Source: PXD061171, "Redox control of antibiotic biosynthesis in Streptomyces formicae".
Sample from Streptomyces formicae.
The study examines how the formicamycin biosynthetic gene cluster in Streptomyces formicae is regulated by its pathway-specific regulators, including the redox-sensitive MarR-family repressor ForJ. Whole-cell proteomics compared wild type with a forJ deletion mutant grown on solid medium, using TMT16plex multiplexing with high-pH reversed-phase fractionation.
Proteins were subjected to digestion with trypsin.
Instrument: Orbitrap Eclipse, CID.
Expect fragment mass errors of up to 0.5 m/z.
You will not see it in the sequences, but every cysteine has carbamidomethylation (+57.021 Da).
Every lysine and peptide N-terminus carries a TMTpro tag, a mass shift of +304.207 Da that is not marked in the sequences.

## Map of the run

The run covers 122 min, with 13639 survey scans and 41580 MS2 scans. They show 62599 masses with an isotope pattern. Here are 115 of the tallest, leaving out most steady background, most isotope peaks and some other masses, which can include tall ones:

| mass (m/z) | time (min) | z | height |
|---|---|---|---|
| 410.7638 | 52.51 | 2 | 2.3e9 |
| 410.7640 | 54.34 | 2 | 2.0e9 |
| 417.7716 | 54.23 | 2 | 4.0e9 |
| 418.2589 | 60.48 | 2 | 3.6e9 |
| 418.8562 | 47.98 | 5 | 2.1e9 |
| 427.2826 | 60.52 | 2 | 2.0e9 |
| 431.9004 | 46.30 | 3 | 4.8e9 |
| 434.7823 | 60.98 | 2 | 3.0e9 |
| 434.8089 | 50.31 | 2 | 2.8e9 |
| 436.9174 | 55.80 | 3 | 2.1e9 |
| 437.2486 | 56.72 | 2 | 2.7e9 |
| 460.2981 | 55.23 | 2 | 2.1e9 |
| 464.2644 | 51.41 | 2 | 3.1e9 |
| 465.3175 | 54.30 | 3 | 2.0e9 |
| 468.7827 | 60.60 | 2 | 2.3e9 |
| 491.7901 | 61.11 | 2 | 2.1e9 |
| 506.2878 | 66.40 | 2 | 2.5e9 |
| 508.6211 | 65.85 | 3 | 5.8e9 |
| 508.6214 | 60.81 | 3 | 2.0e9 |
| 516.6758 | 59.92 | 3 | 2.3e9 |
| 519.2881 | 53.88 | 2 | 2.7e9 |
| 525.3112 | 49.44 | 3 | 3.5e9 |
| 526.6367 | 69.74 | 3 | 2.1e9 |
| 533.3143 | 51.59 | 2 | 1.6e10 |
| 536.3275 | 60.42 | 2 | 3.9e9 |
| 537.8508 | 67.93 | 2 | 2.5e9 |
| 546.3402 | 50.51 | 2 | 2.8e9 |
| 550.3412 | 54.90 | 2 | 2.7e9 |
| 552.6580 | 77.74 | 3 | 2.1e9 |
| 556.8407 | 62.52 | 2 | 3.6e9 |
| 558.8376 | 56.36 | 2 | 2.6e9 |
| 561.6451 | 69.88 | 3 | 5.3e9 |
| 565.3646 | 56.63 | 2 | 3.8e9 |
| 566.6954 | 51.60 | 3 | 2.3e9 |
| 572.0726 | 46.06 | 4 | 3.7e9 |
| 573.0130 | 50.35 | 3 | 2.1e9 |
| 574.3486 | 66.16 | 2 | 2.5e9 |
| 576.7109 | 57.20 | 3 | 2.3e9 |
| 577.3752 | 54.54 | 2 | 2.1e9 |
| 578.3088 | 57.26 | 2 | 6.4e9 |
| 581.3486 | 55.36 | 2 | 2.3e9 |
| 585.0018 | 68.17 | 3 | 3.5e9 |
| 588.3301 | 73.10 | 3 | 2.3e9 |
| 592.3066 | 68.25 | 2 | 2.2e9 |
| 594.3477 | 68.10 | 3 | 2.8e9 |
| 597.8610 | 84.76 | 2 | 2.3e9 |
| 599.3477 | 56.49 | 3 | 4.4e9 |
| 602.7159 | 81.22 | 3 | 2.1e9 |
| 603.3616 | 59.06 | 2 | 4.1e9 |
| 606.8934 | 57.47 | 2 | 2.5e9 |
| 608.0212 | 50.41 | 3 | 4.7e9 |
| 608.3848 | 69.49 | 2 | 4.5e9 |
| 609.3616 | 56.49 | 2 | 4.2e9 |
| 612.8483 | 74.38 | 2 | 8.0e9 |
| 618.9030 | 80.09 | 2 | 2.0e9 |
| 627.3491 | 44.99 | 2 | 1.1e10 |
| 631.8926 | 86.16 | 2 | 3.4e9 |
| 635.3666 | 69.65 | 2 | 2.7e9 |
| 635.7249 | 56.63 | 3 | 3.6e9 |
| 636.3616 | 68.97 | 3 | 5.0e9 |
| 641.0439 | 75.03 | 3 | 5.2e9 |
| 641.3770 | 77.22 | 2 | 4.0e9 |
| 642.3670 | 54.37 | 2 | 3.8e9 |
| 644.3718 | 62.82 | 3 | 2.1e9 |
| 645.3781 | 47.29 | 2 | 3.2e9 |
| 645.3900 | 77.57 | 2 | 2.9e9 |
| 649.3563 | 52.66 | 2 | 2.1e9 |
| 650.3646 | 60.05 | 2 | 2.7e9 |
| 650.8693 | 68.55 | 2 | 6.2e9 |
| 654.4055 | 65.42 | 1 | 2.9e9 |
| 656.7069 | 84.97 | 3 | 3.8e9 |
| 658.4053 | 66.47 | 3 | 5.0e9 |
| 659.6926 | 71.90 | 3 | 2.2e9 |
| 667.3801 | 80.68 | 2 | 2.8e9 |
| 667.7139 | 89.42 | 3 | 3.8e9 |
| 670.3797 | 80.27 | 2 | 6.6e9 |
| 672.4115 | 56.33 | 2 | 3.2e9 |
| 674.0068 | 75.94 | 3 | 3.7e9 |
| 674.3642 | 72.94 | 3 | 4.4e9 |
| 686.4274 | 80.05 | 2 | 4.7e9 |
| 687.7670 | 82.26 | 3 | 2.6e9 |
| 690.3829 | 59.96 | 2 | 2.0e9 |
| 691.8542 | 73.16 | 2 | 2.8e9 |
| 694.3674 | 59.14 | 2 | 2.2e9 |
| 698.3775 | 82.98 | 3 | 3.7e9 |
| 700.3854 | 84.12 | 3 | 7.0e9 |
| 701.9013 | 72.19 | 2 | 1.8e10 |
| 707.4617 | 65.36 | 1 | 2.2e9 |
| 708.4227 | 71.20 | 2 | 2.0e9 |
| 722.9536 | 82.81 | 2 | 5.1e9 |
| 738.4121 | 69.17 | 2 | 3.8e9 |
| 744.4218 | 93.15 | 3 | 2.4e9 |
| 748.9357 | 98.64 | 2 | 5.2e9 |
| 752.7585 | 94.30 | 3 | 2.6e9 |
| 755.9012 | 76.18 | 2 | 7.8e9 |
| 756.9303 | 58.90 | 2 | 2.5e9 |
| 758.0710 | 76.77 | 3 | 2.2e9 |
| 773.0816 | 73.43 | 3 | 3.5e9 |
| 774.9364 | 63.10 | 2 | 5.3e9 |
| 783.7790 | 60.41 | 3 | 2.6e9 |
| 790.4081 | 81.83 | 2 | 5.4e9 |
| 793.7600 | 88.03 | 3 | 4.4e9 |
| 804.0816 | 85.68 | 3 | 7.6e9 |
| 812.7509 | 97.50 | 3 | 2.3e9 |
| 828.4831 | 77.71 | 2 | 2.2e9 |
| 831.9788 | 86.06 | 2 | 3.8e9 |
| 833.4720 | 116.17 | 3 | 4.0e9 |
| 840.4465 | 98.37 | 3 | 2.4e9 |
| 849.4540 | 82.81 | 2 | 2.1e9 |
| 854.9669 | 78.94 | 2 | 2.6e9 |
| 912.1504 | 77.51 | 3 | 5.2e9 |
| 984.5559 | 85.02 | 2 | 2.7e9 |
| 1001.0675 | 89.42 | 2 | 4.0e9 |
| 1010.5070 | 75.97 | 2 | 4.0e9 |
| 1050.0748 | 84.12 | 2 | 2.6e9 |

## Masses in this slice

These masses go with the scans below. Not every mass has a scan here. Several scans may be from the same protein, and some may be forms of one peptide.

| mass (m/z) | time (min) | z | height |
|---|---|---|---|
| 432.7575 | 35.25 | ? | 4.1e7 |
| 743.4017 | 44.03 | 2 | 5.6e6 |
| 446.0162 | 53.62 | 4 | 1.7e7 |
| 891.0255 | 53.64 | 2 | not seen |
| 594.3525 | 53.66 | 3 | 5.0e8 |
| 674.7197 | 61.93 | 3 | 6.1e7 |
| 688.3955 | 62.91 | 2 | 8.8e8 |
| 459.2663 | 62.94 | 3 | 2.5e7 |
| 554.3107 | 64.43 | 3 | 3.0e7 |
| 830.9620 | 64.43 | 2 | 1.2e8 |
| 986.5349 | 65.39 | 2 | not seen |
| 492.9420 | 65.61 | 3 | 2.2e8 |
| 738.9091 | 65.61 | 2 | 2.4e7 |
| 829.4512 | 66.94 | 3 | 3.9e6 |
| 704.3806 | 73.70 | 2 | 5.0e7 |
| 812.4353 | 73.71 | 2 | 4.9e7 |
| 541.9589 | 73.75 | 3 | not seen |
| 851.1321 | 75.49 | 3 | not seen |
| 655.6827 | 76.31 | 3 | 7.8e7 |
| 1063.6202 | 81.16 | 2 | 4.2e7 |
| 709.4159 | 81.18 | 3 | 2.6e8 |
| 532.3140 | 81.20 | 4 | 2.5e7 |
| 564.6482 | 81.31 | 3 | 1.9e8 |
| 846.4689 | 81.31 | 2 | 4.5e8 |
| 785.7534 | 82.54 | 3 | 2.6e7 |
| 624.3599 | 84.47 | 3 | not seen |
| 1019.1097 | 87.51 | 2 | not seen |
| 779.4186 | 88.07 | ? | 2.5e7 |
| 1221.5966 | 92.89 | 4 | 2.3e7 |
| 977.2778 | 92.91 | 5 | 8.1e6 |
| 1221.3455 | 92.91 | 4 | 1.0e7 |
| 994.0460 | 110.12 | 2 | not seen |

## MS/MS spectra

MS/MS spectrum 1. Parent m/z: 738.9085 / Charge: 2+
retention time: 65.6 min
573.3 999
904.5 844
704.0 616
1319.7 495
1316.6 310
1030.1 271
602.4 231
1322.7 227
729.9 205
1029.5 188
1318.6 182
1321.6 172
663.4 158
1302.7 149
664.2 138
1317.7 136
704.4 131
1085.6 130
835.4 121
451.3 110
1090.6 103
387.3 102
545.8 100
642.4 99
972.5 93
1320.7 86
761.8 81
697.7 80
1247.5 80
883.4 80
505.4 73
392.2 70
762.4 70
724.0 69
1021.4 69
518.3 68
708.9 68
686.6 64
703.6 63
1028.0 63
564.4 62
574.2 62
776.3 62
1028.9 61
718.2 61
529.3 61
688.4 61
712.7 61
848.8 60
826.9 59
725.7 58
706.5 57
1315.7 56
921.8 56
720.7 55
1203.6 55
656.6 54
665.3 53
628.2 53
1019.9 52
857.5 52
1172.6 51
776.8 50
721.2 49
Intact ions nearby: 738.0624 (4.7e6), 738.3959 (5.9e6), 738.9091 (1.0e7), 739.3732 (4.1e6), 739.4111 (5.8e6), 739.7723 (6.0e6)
Putative peptide: SLHFDGELVR (0.99)
Peak annotations: 387.3 (y3), 573.3 (y5), 688.4 (y6), 835.4 (y7), 972.5 (y8), 1085.6 (y9), 392.2 (b1), 505.4 (b2), 642.4 (b3), 904.5 (b5), 1090.6 (b7), 545.8 (b7²⁺), 1203.6 (b8), 602.4 (b8²⁺), 1302.7 (b9), 729.9 (precursor-H2O²⁺), 574.2 (y5 isotope)

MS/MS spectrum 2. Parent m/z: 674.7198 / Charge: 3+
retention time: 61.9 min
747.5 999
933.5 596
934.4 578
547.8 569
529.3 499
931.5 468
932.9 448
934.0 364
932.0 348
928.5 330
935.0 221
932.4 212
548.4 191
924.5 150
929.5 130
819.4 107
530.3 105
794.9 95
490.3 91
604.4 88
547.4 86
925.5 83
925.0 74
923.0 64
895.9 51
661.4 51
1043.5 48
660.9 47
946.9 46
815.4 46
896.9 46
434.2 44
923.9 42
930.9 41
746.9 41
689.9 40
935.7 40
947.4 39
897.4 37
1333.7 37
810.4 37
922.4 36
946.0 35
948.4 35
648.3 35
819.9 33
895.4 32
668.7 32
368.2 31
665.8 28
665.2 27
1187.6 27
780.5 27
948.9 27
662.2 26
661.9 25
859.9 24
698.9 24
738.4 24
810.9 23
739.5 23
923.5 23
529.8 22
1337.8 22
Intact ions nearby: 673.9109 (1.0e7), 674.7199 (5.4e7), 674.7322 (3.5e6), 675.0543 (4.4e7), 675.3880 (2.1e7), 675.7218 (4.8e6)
Putative peptide: EKIDINGDGSPLR (0.98)
Peak annotations: 529.3 (y5), 815.4 (y8), 928.5 (y9), 1043.5 (y10), 794.9 (y12²⁺), 434.2 (b1), 490.3 (b3²⁺), 547.8 (b4²⁺), 604.4 (b5²⁺), 661.4 (b6²⁺), 689.9 (b7²⁺), 747.5 (b8²⁺), 819.4 (b10²⁺), 924.5 (b12²⁺), 368.2 (y3-NH3), 929.5 (y9 isotope)

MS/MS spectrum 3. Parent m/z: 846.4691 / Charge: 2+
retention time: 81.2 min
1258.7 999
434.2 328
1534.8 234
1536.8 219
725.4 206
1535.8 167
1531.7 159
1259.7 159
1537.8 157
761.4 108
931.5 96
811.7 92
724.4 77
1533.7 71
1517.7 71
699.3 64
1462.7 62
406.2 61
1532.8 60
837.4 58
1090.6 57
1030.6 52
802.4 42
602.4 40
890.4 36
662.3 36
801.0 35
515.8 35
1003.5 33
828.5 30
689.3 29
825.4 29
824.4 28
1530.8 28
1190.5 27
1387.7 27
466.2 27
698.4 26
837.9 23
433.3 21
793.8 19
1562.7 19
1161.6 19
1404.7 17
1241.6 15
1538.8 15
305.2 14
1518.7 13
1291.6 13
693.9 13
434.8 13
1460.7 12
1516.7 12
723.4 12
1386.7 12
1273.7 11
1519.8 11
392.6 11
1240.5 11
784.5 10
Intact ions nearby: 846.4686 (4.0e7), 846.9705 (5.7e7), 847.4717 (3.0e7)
Putative peptide: EPASLEVCTLLR (0.99)
Peak annotations: 662.3 (y5), 761.4 (y6), 890.4 (y7), 1003.5 (y8), 1090.6 (y9), 1258.7 (y11), 434.2 (b1), 602.4 (b3), 689.3 (b4), 802.4 (b5), 931.5 (b6), 1030.6 (b7), 1190.5 (b8), 1291.6 (b9), 1404.7 (b10), 1517.7 (b11), 784.5 (b5-H2O), 1273.7 (b9-H2O), 1387.7 (b10-NH3), 406.2 (a1), 837.4 (precursor-H2O²⁺), 1259.7 (y11 isotope), 1518.7 (b11 isotope)

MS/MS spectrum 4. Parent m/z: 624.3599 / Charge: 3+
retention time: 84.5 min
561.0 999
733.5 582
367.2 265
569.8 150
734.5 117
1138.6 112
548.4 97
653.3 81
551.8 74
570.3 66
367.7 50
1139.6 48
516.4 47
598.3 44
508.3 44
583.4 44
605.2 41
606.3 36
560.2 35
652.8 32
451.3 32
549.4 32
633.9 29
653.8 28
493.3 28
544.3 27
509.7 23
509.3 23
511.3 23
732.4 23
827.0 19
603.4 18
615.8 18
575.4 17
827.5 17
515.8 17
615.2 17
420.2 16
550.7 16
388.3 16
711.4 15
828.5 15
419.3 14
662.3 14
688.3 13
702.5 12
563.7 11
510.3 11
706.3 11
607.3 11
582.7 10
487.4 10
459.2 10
Putative peptide: unidentified

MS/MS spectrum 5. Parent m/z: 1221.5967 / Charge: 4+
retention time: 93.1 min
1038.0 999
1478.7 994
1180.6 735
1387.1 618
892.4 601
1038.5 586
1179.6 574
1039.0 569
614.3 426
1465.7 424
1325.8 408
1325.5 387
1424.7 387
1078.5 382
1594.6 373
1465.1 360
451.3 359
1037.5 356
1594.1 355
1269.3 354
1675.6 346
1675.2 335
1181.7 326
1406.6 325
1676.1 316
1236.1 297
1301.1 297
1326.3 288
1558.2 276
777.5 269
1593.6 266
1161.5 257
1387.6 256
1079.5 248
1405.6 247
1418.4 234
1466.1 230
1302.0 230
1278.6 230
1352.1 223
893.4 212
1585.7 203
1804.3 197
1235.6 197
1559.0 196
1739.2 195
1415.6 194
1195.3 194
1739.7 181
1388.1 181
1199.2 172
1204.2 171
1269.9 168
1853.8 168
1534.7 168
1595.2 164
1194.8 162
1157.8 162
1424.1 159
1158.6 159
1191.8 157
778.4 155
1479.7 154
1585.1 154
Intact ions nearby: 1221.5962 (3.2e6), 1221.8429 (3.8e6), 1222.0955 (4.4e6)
Putative peptide: LFTDDDDTWGN(+0.98)GKPDDAQTAGVDAAYGAQVTWDYYK (0.80); else LFTDDDDTWGNGKPDDAQ(+0.98)TAGVDAAYGAQVTWDYYK (0.05)
Peak annotations for the first candidate: 451.3 (y1), 614.3 (y2), 777.5 (y3), 892.4 (y4), 1078.5 (y5), 1179.6 (y6), 1278.6 (y7), 1406.6 (y8), 1534.7 (y10), 1405.6 (y23²⁺), 1157.8 (y27³⁺), 1585.7 (b11), 1038.0 (b13²⁺), 1301.1 (b18²⁺), 1352.1 (b19²⁺), 1387.1 (b20²⁺), 1415.6 (b21²⁺), 1465.7 (b22²⁺), 1558.2 (b24²⁺), 1594.1 (b25²⁺), 1675.6 (b26²⁺), 1739.2 (b28²⁺), 1161.5 (y6-H2O), 778.4 (y3 isotope), 893.4 (y4 isotope), 1079.5 (y5 isotope)

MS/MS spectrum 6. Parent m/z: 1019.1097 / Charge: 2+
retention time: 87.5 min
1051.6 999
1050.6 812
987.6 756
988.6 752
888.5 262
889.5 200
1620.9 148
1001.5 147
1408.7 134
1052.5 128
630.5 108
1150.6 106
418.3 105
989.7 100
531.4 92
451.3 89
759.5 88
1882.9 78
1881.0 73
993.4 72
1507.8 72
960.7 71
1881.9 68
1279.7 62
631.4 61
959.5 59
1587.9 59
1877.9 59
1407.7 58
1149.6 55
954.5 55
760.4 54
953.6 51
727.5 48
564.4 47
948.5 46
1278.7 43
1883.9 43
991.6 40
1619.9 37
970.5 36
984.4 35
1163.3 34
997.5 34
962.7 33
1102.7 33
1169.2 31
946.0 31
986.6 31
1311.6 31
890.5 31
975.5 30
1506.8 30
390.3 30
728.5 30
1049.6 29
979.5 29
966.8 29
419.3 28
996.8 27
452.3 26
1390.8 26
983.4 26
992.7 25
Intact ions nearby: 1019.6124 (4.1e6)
Putative peptide: ILVEEVPPEYIK (0.99)
Peak annotations: 451.3 (y1), 564.4 (y2), 727.5 (y3), 953.6 (y5), 1050.6 (y6), 1149.6 (y7), 1278.7 (y8), 1407.7 (y9), 1506.8 (y10), 1619.9 (y11), 418.3 (b1), 531.4 (b2), 630.5 (b3), 759.5 (b4), 888.5 (b5), 987.6 (b6), 1390.8 (y9-NH3), 970.5 (b6-NH3), 390.3 (a1), 959.5 (a6), 419.3 (b1 isotope), 452.3 (y1 isotope), 728.5 (y3 isotope), 760.4 (b4 isotope)

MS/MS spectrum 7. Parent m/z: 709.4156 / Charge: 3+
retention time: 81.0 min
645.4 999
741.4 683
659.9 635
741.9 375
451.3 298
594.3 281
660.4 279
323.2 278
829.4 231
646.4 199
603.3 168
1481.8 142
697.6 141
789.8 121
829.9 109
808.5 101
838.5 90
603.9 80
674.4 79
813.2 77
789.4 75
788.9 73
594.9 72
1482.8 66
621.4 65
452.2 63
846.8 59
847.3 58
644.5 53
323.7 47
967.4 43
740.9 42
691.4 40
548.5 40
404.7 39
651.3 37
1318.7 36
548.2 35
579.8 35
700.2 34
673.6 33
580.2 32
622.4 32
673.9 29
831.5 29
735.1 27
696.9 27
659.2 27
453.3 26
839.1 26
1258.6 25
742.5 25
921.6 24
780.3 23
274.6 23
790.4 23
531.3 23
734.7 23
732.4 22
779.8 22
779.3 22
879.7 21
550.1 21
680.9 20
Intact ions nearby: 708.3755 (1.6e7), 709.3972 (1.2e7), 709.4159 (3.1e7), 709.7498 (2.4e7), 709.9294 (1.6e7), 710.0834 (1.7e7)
Putative peptide: ILSGGVDSTALYPPK (0.99)
Peak annotations: 451.3 (y1), 548.5 (y2), 645.4 (y3), 323.2 (y3²⁺), 808.5 (y4), 404.7 (y4²⁺), 921.6 (y5), 732.4 (b5), 831.5 (b6), 603.3 (b10²⁺), 1318.7 (b11), 659.9 (b11²⁺), 1481.8 (b12), 741.4 (b12²⁺), 838.5 (b14²⁺), 594.3 (b10-H2O²⁺), 829.4 (b14-H2O²⁺), 452.2 (y1 isotope), 646.4 (y3 isotope), 1482.8 (b12 isotope)

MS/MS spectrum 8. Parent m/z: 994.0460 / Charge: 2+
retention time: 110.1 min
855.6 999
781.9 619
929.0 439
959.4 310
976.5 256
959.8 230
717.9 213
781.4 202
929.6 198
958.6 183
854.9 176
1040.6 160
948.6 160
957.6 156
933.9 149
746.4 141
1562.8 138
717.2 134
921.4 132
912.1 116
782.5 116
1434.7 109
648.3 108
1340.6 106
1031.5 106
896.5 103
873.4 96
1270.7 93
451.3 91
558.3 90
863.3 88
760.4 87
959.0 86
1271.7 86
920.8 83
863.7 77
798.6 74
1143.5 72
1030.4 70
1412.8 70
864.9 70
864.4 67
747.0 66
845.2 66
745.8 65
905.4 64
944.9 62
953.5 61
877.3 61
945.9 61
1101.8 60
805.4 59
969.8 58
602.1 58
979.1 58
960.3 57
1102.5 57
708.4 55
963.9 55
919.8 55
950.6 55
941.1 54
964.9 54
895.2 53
Putative peptide: ELTPLVNAQYGAFFL (0.75)
Peak annotations: 717.2 (y6), 845.2 (y7), 1030.4 (y9), 648.3 (b3), 957.6 (b6), 1270.7 (b9), 929.6 (a6), 1271.7 (b9 isotope)

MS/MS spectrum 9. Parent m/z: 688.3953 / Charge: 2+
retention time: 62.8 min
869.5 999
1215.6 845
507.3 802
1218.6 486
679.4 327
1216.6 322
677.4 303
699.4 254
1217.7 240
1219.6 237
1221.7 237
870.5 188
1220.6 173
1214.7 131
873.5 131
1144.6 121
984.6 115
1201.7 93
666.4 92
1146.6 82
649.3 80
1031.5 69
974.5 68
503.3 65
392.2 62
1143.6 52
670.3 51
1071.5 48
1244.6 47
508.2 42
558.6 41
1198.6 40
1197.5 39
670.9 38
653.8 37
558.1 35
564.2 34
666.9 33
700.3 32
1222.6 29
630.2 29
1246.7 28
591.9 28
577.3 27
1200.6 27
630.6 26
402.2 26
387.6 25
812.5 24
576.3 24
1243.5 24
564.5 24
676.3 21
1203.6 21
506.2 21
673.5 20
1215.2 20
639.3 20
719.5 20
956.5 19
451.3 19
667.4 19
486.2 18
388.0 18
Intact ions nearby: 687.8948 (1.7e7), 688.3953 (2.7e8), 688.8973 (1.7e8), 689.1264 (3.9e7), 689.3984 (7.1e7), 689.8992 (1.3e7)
Putative peptide: SDGLPVTGIGR (0.99)
Peak annotations: 402.2 (y4), 503.3 (y5), 699.4 (y7), 812.5 (y8), 869.5 (y9), 984.6 (y10), 392.2 (b1), 507.3 (b2), 564.2 (b3), 677.4 (b4), 873.5 (b6), 974.5 (b7), 1031.5 (b8), 1144.6 (b9), 1201.7 (b10), 956.5 (b7-H2O), 649.3 (a4), 679.4 (precursor-H2O²⁺), 508.2 (b2 isotope), 700.3 (y7 isotope), 870.5 (y9 isotope)

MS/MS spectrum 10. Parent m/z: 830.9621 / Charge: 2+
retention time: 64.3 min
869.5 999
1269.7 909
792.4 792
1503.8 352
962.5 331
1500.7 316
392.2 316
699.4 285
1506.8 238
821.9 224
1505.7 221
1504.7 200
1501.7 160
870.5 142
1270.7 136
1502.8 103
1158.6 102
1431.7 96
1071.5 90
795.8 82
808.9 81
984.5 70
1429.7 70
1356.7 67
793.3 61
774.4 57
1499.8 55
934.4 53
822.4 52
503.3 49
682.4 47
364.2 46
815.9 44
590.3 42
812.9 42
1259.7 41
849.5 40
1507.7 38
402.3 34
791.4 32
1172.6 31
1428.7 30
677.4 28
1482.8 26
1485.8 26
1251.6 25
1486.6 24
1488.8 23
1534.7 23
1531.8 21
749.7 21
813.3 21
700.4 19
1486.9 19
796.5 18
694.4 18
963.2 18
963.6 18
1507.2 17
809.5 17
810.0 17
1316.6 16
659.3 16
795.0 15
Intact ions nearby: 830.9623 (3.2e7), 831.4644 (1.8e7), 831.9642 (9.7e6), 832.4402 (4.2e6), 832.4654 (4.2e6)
Compared with scan 9, the neutral mass is about 285.13 Da heavier. The peaks in common include scan 9's b1, y4, y5, y7, y9 and y10. Shifted by that mass: that scan's b2 to 792.4 (b5 here), b3 to 849.5 (b6 here), b4 to 962.5 (b7 here), b6 to 1158.6 (b9 here), b7 to 1259.7 (b10 here).
Putative peptide: SPTSDGLPVTGIGR (0.99)
Peak annotations: 402.3 (y4), 503.3 (y5), 699.4 (y7), 869.5 (y9), 984.5 (y10), 1071.5 (y11), 1172.6 (y12), 1269.7 (y13), 392.2 (b1), 590.3 (b3), 677.4 (b4), 792.4 (b5), 849.5 (b6), 962.5 (b7), 1158.6 (b9), 1259.7 (b10), 1316.6 (b11), 1429.7 (b12), 682.4 (y7-NH3), 1251.6 (y13-H2O), 774.4 (b5-H2O), 364.2 (a1), 934.4 (a7), 821.9 (precursor-H2O²⁺), 700.4 (y7 isotope), 793.3 (b5 isotope), 870.5 (y9 isotope), 1270.7 (y13 isotope)

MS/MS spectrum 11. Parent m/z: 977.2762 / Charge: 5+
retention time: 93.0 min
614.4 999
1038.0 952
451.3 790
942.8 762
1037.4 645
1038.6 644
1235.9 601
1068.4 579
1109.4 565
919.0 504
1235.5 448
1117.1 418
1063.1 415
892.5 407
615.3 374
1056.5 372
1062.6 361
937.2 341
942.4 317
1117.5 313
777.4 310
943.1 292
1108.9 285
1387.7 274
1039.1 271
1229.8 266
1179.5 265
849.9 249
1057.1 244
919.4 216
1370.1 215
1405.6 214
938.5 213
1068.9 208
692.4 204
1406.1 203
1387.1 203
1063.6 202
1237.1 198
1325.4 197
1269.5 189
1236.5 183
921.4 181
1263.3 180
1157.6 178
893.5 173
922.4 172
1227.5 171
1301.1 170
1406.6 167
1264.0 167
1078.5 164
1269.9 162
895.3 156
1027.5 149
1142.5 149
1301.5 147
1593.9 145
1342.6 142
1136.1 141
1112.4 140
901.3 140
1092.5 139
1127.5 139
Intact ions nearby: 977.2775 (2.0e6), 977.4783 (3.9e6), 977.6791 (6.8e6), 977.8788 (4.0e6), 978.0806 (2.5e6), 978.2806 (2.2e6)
Putative peptide: LFTDDDDTWGNGKPDDAQTAGVDAAYGAQVTWDYYK (0.90)
Peak annotations: 451.3 (y1), 614.4 (y2), 777.4 (y3), 892.5 (y4), 1078.5 (y5), 1179.5 (y6), 1027.5 (y15²⁺), 1142.5 (y18²⁺), 1405.6 (y23²⁺), 1157.6 (y27³⁺), 1227.5 (b8), 1038.0 (b13²⁺), 1301.1 (b18²⁺), 1387.1 (b20²⁺), 615.3 (y2 isotope), 893.5 (y4 isotope)

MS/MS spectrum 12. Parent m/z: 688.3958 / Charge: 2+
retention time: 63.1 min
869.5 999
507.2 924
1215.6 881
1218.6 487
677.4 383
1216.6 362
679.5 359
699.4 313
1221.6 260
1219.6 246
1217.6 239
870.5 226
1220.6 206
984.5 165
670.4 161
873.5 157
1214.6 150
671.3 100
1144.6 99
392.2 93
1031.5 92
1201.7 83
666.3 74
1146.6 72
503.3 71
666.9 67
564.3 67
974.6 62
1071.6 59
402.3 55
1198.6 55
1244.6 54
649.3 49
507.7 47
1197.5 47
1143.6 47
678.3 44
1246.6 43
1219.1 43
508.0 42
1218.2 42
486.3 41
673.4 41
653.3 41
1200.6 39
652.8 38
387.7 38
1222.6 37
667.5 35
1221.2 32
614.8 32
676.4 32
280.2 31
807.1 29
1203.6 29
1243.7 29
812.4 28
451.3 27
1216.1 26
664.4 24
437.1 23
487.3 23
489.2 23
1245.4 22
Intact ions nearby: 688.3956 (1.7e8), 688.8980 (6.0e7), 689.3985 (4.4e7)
Same precursor as scan 9 and at about the same time. The peaks in common include that scan's b9, b10, y4, y5, y7, y8, y9 and y10.
Putative peptide: SDGLPVTGIGR (0.99)
Peak annotations: 402.3 (y4), 503.3 (y5), 699.4 (y7), 812.4 (y8), 869.5 (y9), 984.5 (y10), 392.2 (b1), 507.2 (b2), 564.3 (b3), 677.4 (b4), 873.5 (b6), 974.6 (b7), 1031.5 (b8), 1144.6 (b9), 1201.7 (b10), 486.3 (y5-NH3), 489.2 (b2-H2O), 649.3 (a4), 679.5 (precursor-H2O²⁺), 678.3 (b4 isotope), 870.5 (y9 isotope)

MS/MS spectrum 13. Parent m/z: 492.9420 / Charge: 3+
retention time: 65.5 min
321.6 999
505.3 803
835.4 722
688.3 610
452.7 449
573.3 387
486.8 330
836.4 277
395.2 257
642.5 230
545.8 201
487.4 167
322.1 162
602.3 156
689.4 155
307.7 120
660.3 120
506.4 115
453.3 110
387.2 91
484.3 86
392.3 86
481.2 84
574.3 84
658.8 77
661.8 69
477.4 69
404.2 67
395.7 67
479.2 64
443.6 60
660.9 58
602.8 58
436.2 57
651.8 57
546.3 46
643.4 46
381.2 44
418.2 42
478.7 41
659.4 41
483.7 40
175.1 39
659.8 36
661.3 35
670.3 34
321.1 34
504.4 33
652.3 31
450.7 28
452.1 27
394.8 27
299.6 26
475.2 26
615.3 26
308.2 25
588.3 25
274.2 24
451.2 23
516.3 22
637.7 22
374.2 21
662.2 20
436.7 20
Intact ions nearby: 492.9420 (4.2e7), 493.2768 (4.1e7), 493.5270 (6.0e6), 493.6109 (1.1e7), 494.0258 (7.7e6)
Same neutral mass as scan 1, in a different charge state and at about the same time. The peaks in common include that scan's b2, b3, b7²⁺, b8²⁺, y3, y5, y6 and y7.
Putative peptide: SLHFDGELVR (0.99)
Peak annotations: 175.1 (y1), 274.2 (y2), 387.2 (y3), 516.3 (y4), 573.3 (y5), 688.3 (y6), 835.4 (y7), 418.2 (y7²⁺), 486.8 (y8²⁺), 392.3 (b1), 505.3 (b2), 642.5 (b3), 321.6 (b3²⁺), 395.2 (b4²⁺), 452.7 (b5²⁺), 481.2 (b6²⁺), 545.8 (b7²⁺), 602.3 (b8²⁺), 651.8 (b9²⁺), 477.4 (a2), 506.4 (b2 isotope), 574.3 (y5 isotope), 643.4 (b3 isotope), 689.4 (y6 isotope), 836.4 (y7 isotope)

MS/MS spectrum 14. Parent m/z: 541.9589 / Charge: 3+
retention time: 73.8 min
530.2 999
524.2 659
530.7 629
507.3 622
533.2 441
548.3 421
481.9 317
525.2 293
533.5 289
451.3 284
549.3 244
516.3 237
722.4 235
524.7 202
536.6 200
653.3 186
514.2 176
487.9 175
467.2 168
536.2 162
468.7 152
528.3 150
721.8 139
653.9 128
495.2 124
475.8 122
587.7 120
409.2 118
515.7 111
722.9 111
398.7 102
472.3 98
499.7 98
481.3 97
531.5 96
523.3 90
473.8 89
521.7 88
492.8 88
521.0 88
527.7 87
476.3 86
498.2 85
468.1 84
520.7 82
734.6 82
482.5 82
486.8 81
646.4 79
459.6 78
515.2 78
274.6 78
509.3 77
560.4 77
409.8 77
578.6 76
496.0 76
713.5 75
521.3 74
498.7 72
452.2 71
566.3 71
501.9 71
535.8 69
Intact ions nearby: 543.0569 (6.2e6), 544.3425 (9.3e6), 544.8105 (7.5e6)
Putative peptide: IDINGDGSPLRY (0.40)
Peak annotations: 451.3 (y3), 548.3 (y4), 274.6 (y4²⁺), 533.2 (b2), 646.4 (b3), 721.8 (b11²⁺), 530.2 (y4-H2O or b8-H2O²⁺), 536.2 (precursor-H2O³⁺), 452.2 (y3 isotope)

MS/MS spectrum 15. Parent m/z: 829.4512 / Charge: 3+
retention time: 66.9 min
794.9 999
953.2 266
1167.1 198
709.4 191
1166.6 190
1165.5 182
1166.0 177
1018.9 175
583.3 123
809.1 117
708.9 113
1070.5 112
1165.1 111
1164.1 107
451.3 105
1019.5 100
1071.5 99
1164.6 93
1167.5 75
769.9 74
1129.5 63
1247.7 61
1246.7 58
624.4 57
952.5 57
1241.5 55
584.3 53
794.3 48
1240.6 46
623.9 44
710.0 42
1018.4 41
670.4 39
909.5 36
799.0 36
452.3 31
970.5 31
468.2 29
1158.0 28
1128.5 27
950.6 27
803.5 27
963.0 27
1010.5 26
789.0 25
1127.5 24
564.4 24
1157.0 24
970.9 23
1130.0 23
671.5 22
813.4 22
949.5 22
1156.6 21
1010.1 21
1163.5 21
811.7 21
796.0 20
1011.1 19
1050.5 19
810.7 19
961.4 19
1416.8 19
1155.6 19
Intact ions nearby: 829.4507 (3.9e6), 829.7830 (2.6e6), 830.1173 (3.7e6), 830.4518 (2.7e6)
Putative peptide: YDSPTSDGLPVTGIGRDK (0.90)
Peak annotations: 451.3 (y1), 949.5 (y6), 1050.5 (y7), 1246.7 (y9), 623.9 (y9²⁺), 1416.8 (y11), 708.9 (y11²⁺), 468.2 (b1), 583.3 (b2), 670.4 (b3), 1070.5 (b7), 1127.5 (b8), 1240.6 (b9), 1018.9 (b17²⁺), 452.3 (y1 isotope), 584.3 (b2 isotope), 671.5 (b3 isotope)

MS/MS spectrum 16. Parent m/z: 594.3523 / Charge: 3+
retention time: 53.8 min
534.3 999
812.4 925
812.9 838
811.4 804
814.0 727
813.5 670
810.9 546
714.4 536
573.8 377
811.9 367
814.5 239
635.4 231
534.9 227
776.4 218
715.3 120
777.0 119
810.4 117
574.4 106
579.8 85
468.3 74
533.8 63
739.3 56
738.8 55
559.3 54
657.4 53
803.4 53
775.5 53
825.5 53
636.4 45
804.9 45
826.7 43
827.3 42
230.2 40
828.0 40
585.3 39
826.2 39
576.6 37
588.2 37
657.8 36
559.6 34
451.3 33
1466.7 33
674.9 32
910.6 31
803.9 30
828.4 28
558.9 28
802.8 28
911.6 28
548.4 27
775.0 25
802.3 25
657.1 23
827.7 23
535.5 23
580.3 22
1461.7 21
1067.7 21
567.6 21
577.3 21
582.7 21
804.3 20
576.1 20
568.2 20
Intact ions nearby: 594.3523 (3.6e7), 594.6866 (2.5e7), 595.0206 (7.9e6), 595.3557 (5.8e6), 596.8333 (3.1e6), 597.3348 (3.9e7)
Putative peptide: YMDKPSK (0.95)
Peak annotations: 451.3 (y1), 635.4 (y3), 1067.7 (y4), 534.3 (y4²⁺), 468.3 (b1), 714.4 (b3), 573.8 (b4²⁺), 636.4 (y3 isotope), 715.3 (b3 isotope)

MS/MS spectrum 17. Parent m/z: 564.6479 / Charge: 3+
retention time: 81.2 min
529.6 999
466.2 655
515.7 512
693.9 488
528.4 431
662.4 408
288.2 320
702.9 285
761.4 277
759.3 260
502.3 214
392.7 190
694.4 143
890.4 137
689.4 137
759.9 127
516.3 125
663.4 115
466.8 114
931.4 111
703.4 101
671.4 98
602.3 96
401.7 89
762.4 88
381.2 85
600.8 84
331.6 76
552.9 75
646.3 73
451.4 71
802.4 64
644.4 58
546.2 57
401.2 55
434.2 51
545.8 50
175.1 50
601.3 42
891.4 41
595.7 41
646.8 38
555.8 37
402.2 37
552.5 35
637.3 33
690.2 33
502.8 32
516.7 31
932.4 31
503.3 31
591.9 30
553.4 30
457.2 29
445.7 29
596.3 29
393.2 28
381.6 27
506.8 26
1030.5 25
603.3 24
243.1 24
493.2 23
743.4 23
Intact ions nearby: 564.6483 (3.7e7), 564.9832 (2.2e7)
The same neutral mass as scan 3, in a different charge state and at about the same time. Shared peaks include that scan's b3, b4, b5, b6, b7, y5, y6 and y7.
Putative peptide: EPASLEVCTLLR (0.99)
Peak annotations: 175.1 (y1), 288.2 (y2), 401.2 (y3), 502.3 (y4), 662.4 (y5), 331.6 (y5²⁺), 761.4 (y6), 381.2 (y6²⁺), 890.4 (y7), 445.7 (y7²⁺), 545.8 (y9²⁺), 434.2 (b1), 602.3 (b3), 689.4 (b4), 802.4 (b5), 401.7 (b5²⁺), 931.4 (b6), 466.2 (b6²⁺), 1030.5 (b7), 515.7 (b7²⁺), 646.3 (b9²⁺), 702.9 (b10²⁺), 759.3 (b11²⁺), 644.4 (y5-H2O), 743.4 (y6-H2O), 671.4 (b4-H2O), 457.2 (b6-H2O²⁺), 506.8 (b7-H2O²⁺), 637.3 (b9-H2O²⁺), 693.9 (b10-H2O²⁺), 603.3 (b3 isotope), 663.4 (y5 isotope), 690.2 (b4 isotope), 762.4 (y6 isotope), 891.4 (y7 isotope), 932.4 (b6 isotope)

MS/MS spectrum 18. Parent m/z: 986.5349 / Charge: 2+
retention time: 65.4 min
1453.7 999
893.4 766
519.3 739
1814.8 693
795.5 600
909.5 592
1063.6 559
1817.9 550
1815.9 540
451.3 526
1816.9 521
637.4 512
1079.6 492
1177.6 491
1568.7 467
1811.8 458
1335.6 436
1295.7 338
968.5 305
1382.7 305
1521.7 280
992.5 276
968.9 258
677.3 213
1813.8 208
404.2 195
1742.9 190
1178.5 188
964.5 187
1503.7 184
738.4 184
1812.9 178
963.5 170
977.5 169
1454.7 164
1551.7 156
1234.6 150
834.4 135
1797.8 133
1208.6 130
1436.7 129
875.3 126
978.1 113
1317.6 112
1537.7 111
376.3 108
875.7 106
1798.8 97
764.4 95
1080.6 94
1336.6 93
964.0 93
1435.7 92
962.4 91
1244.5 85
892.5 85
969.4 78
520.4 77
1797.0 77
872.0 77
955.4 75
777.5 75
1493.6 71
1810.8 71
Putative peptide: VDASSEVANGTWK (0.99)
Peak annotations: 451.3 (y1), 637.4 (y2), 738.4 (y3), 795.5 (y4), 909.5 (y5), 1079.6 (y7), 1208.6 (y8), 1295.7 (y9), 1382.7 (y10), 1453.7 (y11), 1568.7 (y12), 404.2 (b1), 519.3 (b2), 677.3 (b4), 764.4 (b5), 893.4 (b6), 992.5 (b7), 1063.6 (b8), 1177.6 (b9), 1234.6 (b10), 1335.6 (b11), 1521.7 (b12), 777.5 (y4-H2O), 892.5 (y5-NH3), 962.4 (y6-H2O), 963.5 (y6-NH3), 1435.7 (y11-H2O), 1436.7 (y11-NH3), 1551.7 (y12-NH3), 875.3 (b6-H2O), 1317.6 (b11-H2O), 1503.7 (b12-H2O), 376.3 (a1), 964.5 (a7), 1493.6 (a12), 977.5 (precursor-H2O²⁺), 520.4 (b2 isotope), 1080.6 (y7 isotope), 1178.5 (b9 isotope), 1336.6 (b11 isotope), 1454.7 (y11 isotope)

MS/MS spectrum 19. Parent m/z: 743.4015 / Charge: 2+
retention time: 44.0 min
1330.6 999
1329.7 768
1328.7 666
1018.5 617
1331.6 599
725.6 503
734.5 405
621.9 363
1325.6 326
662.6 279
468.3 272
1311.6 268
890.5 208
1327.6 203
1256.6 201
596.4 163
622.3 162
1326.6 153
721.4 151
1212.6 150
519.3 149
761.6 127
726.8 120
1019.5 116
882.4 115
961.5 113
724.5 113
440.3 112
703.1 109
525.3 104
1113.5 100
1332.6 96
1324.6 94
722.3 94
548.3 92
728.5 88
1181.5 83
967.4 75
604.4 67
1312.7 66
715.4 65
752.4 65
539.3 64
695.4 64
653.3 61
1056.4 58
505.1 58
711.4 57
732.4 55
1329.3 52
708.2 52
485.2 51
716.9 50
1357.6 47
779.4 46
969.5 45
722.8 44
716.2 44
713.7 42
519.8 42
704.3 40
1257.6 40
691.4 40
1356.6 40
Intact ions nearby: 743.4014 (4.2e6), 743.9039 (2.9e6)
Putative peptide: YGAGTQSSGVVR (0.99)
Peak annotations: 604.4 (y6), 732.4 (y7), 890.5 (y9), 961.5 (y10), 1018.5 (y11), 468.3 (b1), 525.3 (b2), 596.4 (b3), 653.3 (b4), 882.4 (b6), 969.5 (b7), 1056.4 (b8), 1113.5 (b9), 1212.6 (b10), 1311.6 (b11), 715.4 (y7-NH3), 440.3 (a1), 734.5 (precursor-H2O²⁺), 1019.5 (y11 isotope), 1312.7 (b11 isotope)

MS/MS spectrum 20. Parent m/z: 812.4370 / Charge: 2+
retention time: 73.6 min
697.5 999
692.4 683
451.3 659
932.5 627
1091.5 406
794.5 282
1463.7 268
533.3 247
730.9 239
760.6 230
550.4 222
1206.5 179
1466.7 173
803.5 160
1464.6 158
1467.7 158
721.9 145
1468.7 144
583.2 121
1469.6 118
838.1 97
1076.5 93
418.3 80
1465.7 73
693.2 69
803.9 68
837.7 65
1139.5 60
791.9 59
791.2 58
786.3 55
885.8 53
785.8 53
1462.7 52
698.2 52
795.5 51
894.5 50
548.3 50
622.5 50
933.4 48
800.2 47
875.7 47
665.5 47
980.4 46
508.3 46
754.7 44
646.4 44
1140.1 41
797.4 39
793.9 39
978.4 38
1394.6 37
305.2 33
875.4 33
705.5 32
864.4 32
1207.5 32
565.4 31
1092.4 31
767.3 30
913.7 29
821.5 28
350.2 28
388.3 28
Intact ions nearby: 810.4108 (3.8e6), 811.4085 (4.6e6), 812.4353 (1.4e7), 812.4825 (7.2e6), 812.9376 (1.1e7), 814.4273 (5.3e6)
Putative peptide: IDINGDGSPLRY (0.99)
Peak annotations: 451.3 (y3), 548.3 (y4), 692.4 (y6), 864.4 (y8), 978.4 (y9), 1091.5 (y10), 1206.5 (y11), 418.3 (b1), 533.3 (b2), 646.4 (b3), 760.6 (b4), 932.5 (b6), 1076.5 (b8), 721.9 (b11²⁺), 803.5 (precursor-H2O²⁺), 693.2 (y6 isotope), 933.4 (b6 isotope), 1092.4 (y10 isotope), 1207.5 (y11 isotope)

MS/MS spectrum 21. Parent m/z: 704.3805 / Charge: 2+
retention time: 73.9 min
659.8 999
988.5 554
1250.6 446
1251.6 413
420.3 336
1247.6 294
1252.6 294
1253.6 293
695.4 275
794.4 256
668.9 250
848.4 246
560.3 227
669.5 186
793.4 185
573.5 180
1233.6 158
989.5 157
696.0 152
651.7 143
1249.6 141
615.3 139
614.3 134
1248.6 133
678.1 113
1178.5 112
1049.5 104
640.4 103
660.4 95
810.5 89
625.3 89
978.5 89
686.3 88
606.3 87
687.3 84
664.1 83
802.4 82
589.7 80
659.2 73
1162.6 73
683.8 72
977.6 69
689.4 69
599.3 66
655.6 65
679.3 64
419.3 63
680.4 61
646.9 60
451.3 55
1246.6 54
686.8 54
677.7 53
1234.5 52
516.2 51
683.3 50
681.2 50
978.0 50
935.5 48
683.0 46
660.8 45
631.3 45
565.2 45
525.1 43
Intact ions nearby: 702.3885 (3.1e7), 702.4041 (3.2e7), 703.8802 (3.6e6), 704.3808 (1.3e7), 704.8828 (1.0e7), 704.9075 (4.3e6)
Putative peptide: DWLESNLAR (0.99)
Peak annotations: 560.3 (y5), 689.4 (y6), 802.4 (y7), 988.5 (y8), 420.3 (b1), 606.3 (b2), 848.4 (b4), 935.5 (b5), 1049.5 (b6), 1162.6 (b7), 1233.6 (b8), 695.4 (precursor-H2O²⁺), 989.5 (y8 isotope), 1234.5 (b8 isotope)

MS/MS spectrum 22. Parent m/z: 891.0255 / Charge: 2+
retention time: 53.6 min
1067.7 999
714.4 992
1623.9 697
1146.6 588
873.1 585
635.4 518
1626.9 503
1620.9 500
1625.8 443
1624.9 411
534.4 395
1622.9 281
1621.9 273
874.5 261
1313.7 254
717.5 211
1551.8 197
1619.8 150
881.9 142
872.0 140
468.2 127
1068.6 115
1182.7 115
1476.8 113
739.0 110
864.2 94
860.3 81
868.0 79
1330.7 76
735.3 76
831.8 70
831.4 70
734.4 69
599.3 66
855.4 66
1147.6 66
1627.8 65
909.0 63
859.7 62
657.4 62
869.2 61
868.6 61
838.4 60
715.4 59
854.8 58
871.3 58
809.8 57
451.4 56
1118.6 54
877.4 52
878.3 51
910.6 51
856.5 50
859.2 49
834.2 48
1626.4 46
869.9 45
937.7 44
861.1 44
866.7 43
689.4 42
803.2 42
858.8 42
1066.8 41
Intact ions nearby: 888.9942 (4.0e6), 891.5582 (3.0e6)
The same neutral mass as scan 16, at another charge and at about the same time. Recurring here: scan 16's b1, b3, y1, y3, y4 and y4²⁺.
Putative peptide: YMDKPSK (0.99)
Peak annotations: 451.4 (y1), 635.4 (y3), 1067.7 (y4), 534.4 (y4²⁺), 1182.7 (y5), 1313.7 (y6), 468.2 (b1), 599.3 (b2), 714.4 (b3), 1146.6 (b4), 1330.7 (b6), 1118.6 (a4), 881.9 (precursor-H2O²⁺), 715.4 (b3 isotope), 1068.6 (y4 isotope), 1147.6 (b4 isotope)

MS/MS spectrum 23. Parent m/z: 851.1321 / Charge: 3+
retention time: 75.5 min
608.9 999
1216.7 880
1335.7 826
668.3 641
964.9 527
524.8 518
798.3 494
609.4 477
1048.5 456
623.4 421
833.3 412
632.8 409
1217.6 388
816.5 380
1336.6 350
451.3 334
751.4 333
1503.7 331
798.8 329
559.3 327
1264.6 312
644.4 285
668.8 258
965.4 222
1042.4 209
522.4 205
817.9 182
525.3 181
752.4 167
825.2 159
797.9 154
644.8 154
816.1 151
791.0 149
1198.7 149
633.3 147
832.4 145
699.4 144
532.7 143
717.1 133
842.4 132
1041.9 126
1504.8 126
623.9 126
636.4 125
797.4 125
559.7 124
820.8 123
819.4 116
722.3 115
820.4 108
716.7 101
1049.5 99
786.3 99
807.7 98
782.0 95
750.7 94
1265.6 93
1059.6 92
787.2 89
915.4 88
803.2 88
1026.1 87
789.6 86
Putative peptide: FLADPDTAEAPAPTQVTAK (0.99)
Peak annotations: 451.3 (y1), 522.4 (y2), 623.4 (y3), 722.3 (y4), 1048.5 (y7), 524.8 (y7²⁺), 1216.7 (y9), 608.9 (y9²⁺), 644.4 (y10²⁺), 636.4 (b3), 751.4 (b4), 1264.6 (b9), 632.8 (b9²⁺), 1335.7 (b10), 668.3 (b10²⁺), 717.1 (b11²⁺), 1503.7 (b12), 915.4 (b15²⁺), 964.9 (b16²⁺), 832.4 (y5-H2O), 1198.7 (y9-H2O), 623.9 (b9-H2O²⁺), 842.4 (b14-H2O²⁺), 1049.5 (y7 isotope), 1217.6 (y9 isotope), 1265.6 (b9 isotope), 1336.6 (b10 isotope), 1504.8 (b12 isotope)

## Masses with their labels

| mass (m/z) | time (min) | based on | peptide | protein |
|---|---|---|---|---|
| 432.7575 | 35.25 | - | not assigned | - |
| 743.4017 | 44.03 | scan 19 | YGAGTQSSGVVR | Hypoxanthine phosphoribosyltransferase (A0A291QD12) |
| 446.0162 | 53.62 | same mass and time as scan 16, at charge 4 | YMDKPSK | Neutral metalloproteinase (A0A291QGJ2) |
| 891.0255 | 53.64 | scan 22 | YMDKPSK | Neutral metalloproteinase (A0A291QGJ2) |
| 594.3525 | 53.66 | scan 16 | YMDKPSK | Neutral metalloproteinase (A0A291QGJ2) |
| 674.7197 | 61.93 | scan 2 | EKIDINGDGSPLR | Neutral metalloproteinase (A0A291QGJ2) |
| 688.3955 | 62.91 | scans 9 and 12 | SDGLPVTGIGR | Neutral metalloproteinase (A0A291QGJ2) |
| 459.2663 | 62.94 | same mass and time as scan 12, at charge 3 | SDGLPVTGIGR | Neutral metalloproteinase (A0A291QGJ2) |
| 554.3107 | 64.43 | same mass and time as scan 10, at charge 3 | SPTSDGLPVTGIGR | Neutral metalloproteinase (A0A291QGJ2) |
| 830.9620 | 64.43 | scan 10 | SPTSDGLPVTGIGR | Neutral metalloproteinase (A0A291QGJ2) |
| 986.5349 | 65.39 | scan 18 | VDASSEVANGTWK | Neutral metalloproteinase (A0A291QGJ2) |
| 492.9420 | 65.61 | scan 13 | SLHFDGELVR | Circadian input-output histidine kinase CikA (A0A291Q895) |
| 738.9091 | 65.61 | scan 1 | SLHFDGELVR | Circadian input-output histidine kinase CikA (A0A291Q895) |
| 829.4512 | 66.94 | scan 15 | YDSPTSDGLPVTGIGRDK | Neutral metalloproteinase (A0A291QGJ2) |
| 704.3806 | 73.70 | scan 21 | DWLESNLAR | Circadian input-output histidine kinase CikA (A0A291Q895) |
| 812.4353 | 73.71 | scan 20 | IDINGDGSPLRY | Neutral metalloproteinase (A0A291QGJ2) |
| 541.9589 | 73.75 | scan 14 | IDINGDGSPLRY (only a guess) | Neutral metalloproteinase (A0A291QGJ2), if the peptide is right |
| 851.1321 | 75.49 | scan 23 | FLADPDTAEAPAPTQVTAK | Circadian input-output histidine kinase CikA (A0A291Q895) |
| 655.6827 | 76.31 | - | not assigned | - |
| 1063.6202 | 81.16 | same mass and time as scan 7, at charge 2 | ILSGGVDSTALYPPK | rho |
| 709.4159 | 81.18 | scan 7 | ILSGGVDSTALYPPK | rho |
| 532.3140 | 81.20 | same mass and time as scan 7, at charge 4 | ILSGGVDSTALYPPK | rho |
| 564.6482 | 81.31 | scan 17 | EPASLEVCTLLR | Hypoxanthine phosphoribosyltransferase (A0A291QD12) |
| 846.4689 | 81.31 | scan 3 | EPASLEVCTLLR | Hypoxanthine phosphoribosyltransferase (A0A291QD12) |
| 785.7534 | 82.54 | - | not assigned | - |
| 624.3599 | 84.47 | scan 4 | not assigned | - |
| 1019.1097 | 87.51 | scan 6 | ILVEEVPPEYIK | Circadian input-output histidine kinase CikA (A0A291Q895) |
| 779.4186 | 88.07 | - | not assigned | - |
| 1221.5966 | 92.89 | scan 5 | LFTDDDDTWGN(+0.98)GKPDDAQTAGVDAAYGAQVTWDYYK (uncertain) | a variant or close relative of Neutral metalloproteinase (A0A291QGJ2) |
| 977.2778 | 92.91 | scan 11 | LFTDDDDTWGNGKPDDAQTAGVDAAYGAQVTWDYYK | a variant or close relative of Neutral metalloproteinase (A0A291QGJ2) |
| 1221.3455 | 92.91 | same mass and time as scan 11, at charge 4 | LFTDDDDTWGNGKPDDAQTAGVDAAYGAQVTWDYYK | a variant or close relative of Neutral metalloproteinase (A0A291QGJ2) |
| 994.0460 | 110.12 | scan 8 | ELTPLVNAQYGAFFL (uncertain) | Circadian input-output histidine kinase CikA (A0A291Q895), if the peptide is right |

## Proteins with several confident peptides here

- Scans 1, 6, 13, 21 and 23: 4 peptides of Circadian input-output histidine kinase CikA (KY5_2675, A0A291Q895). These scans cover residues 97-106, 754-762, 796-814 and 851-862 of its 1427 residues. Scan 8 may belong here too.
- Scans 2, 5, 9, 10, 11, 12, 15, 16, 18, 20 and 22: 8 peptides of Neutral metalloproteinase (KY5_5586c, A0A291QGJ2) or of its close relatives. Scan 14 may belong here too.
- Scans 3, 17 and 19: 2 peptides of Hypoxanthine phosphoribosyltransferase (KY5_4450, A0A291QD12). These scans cover residues 76-87 and 125-136 of its 186 residues.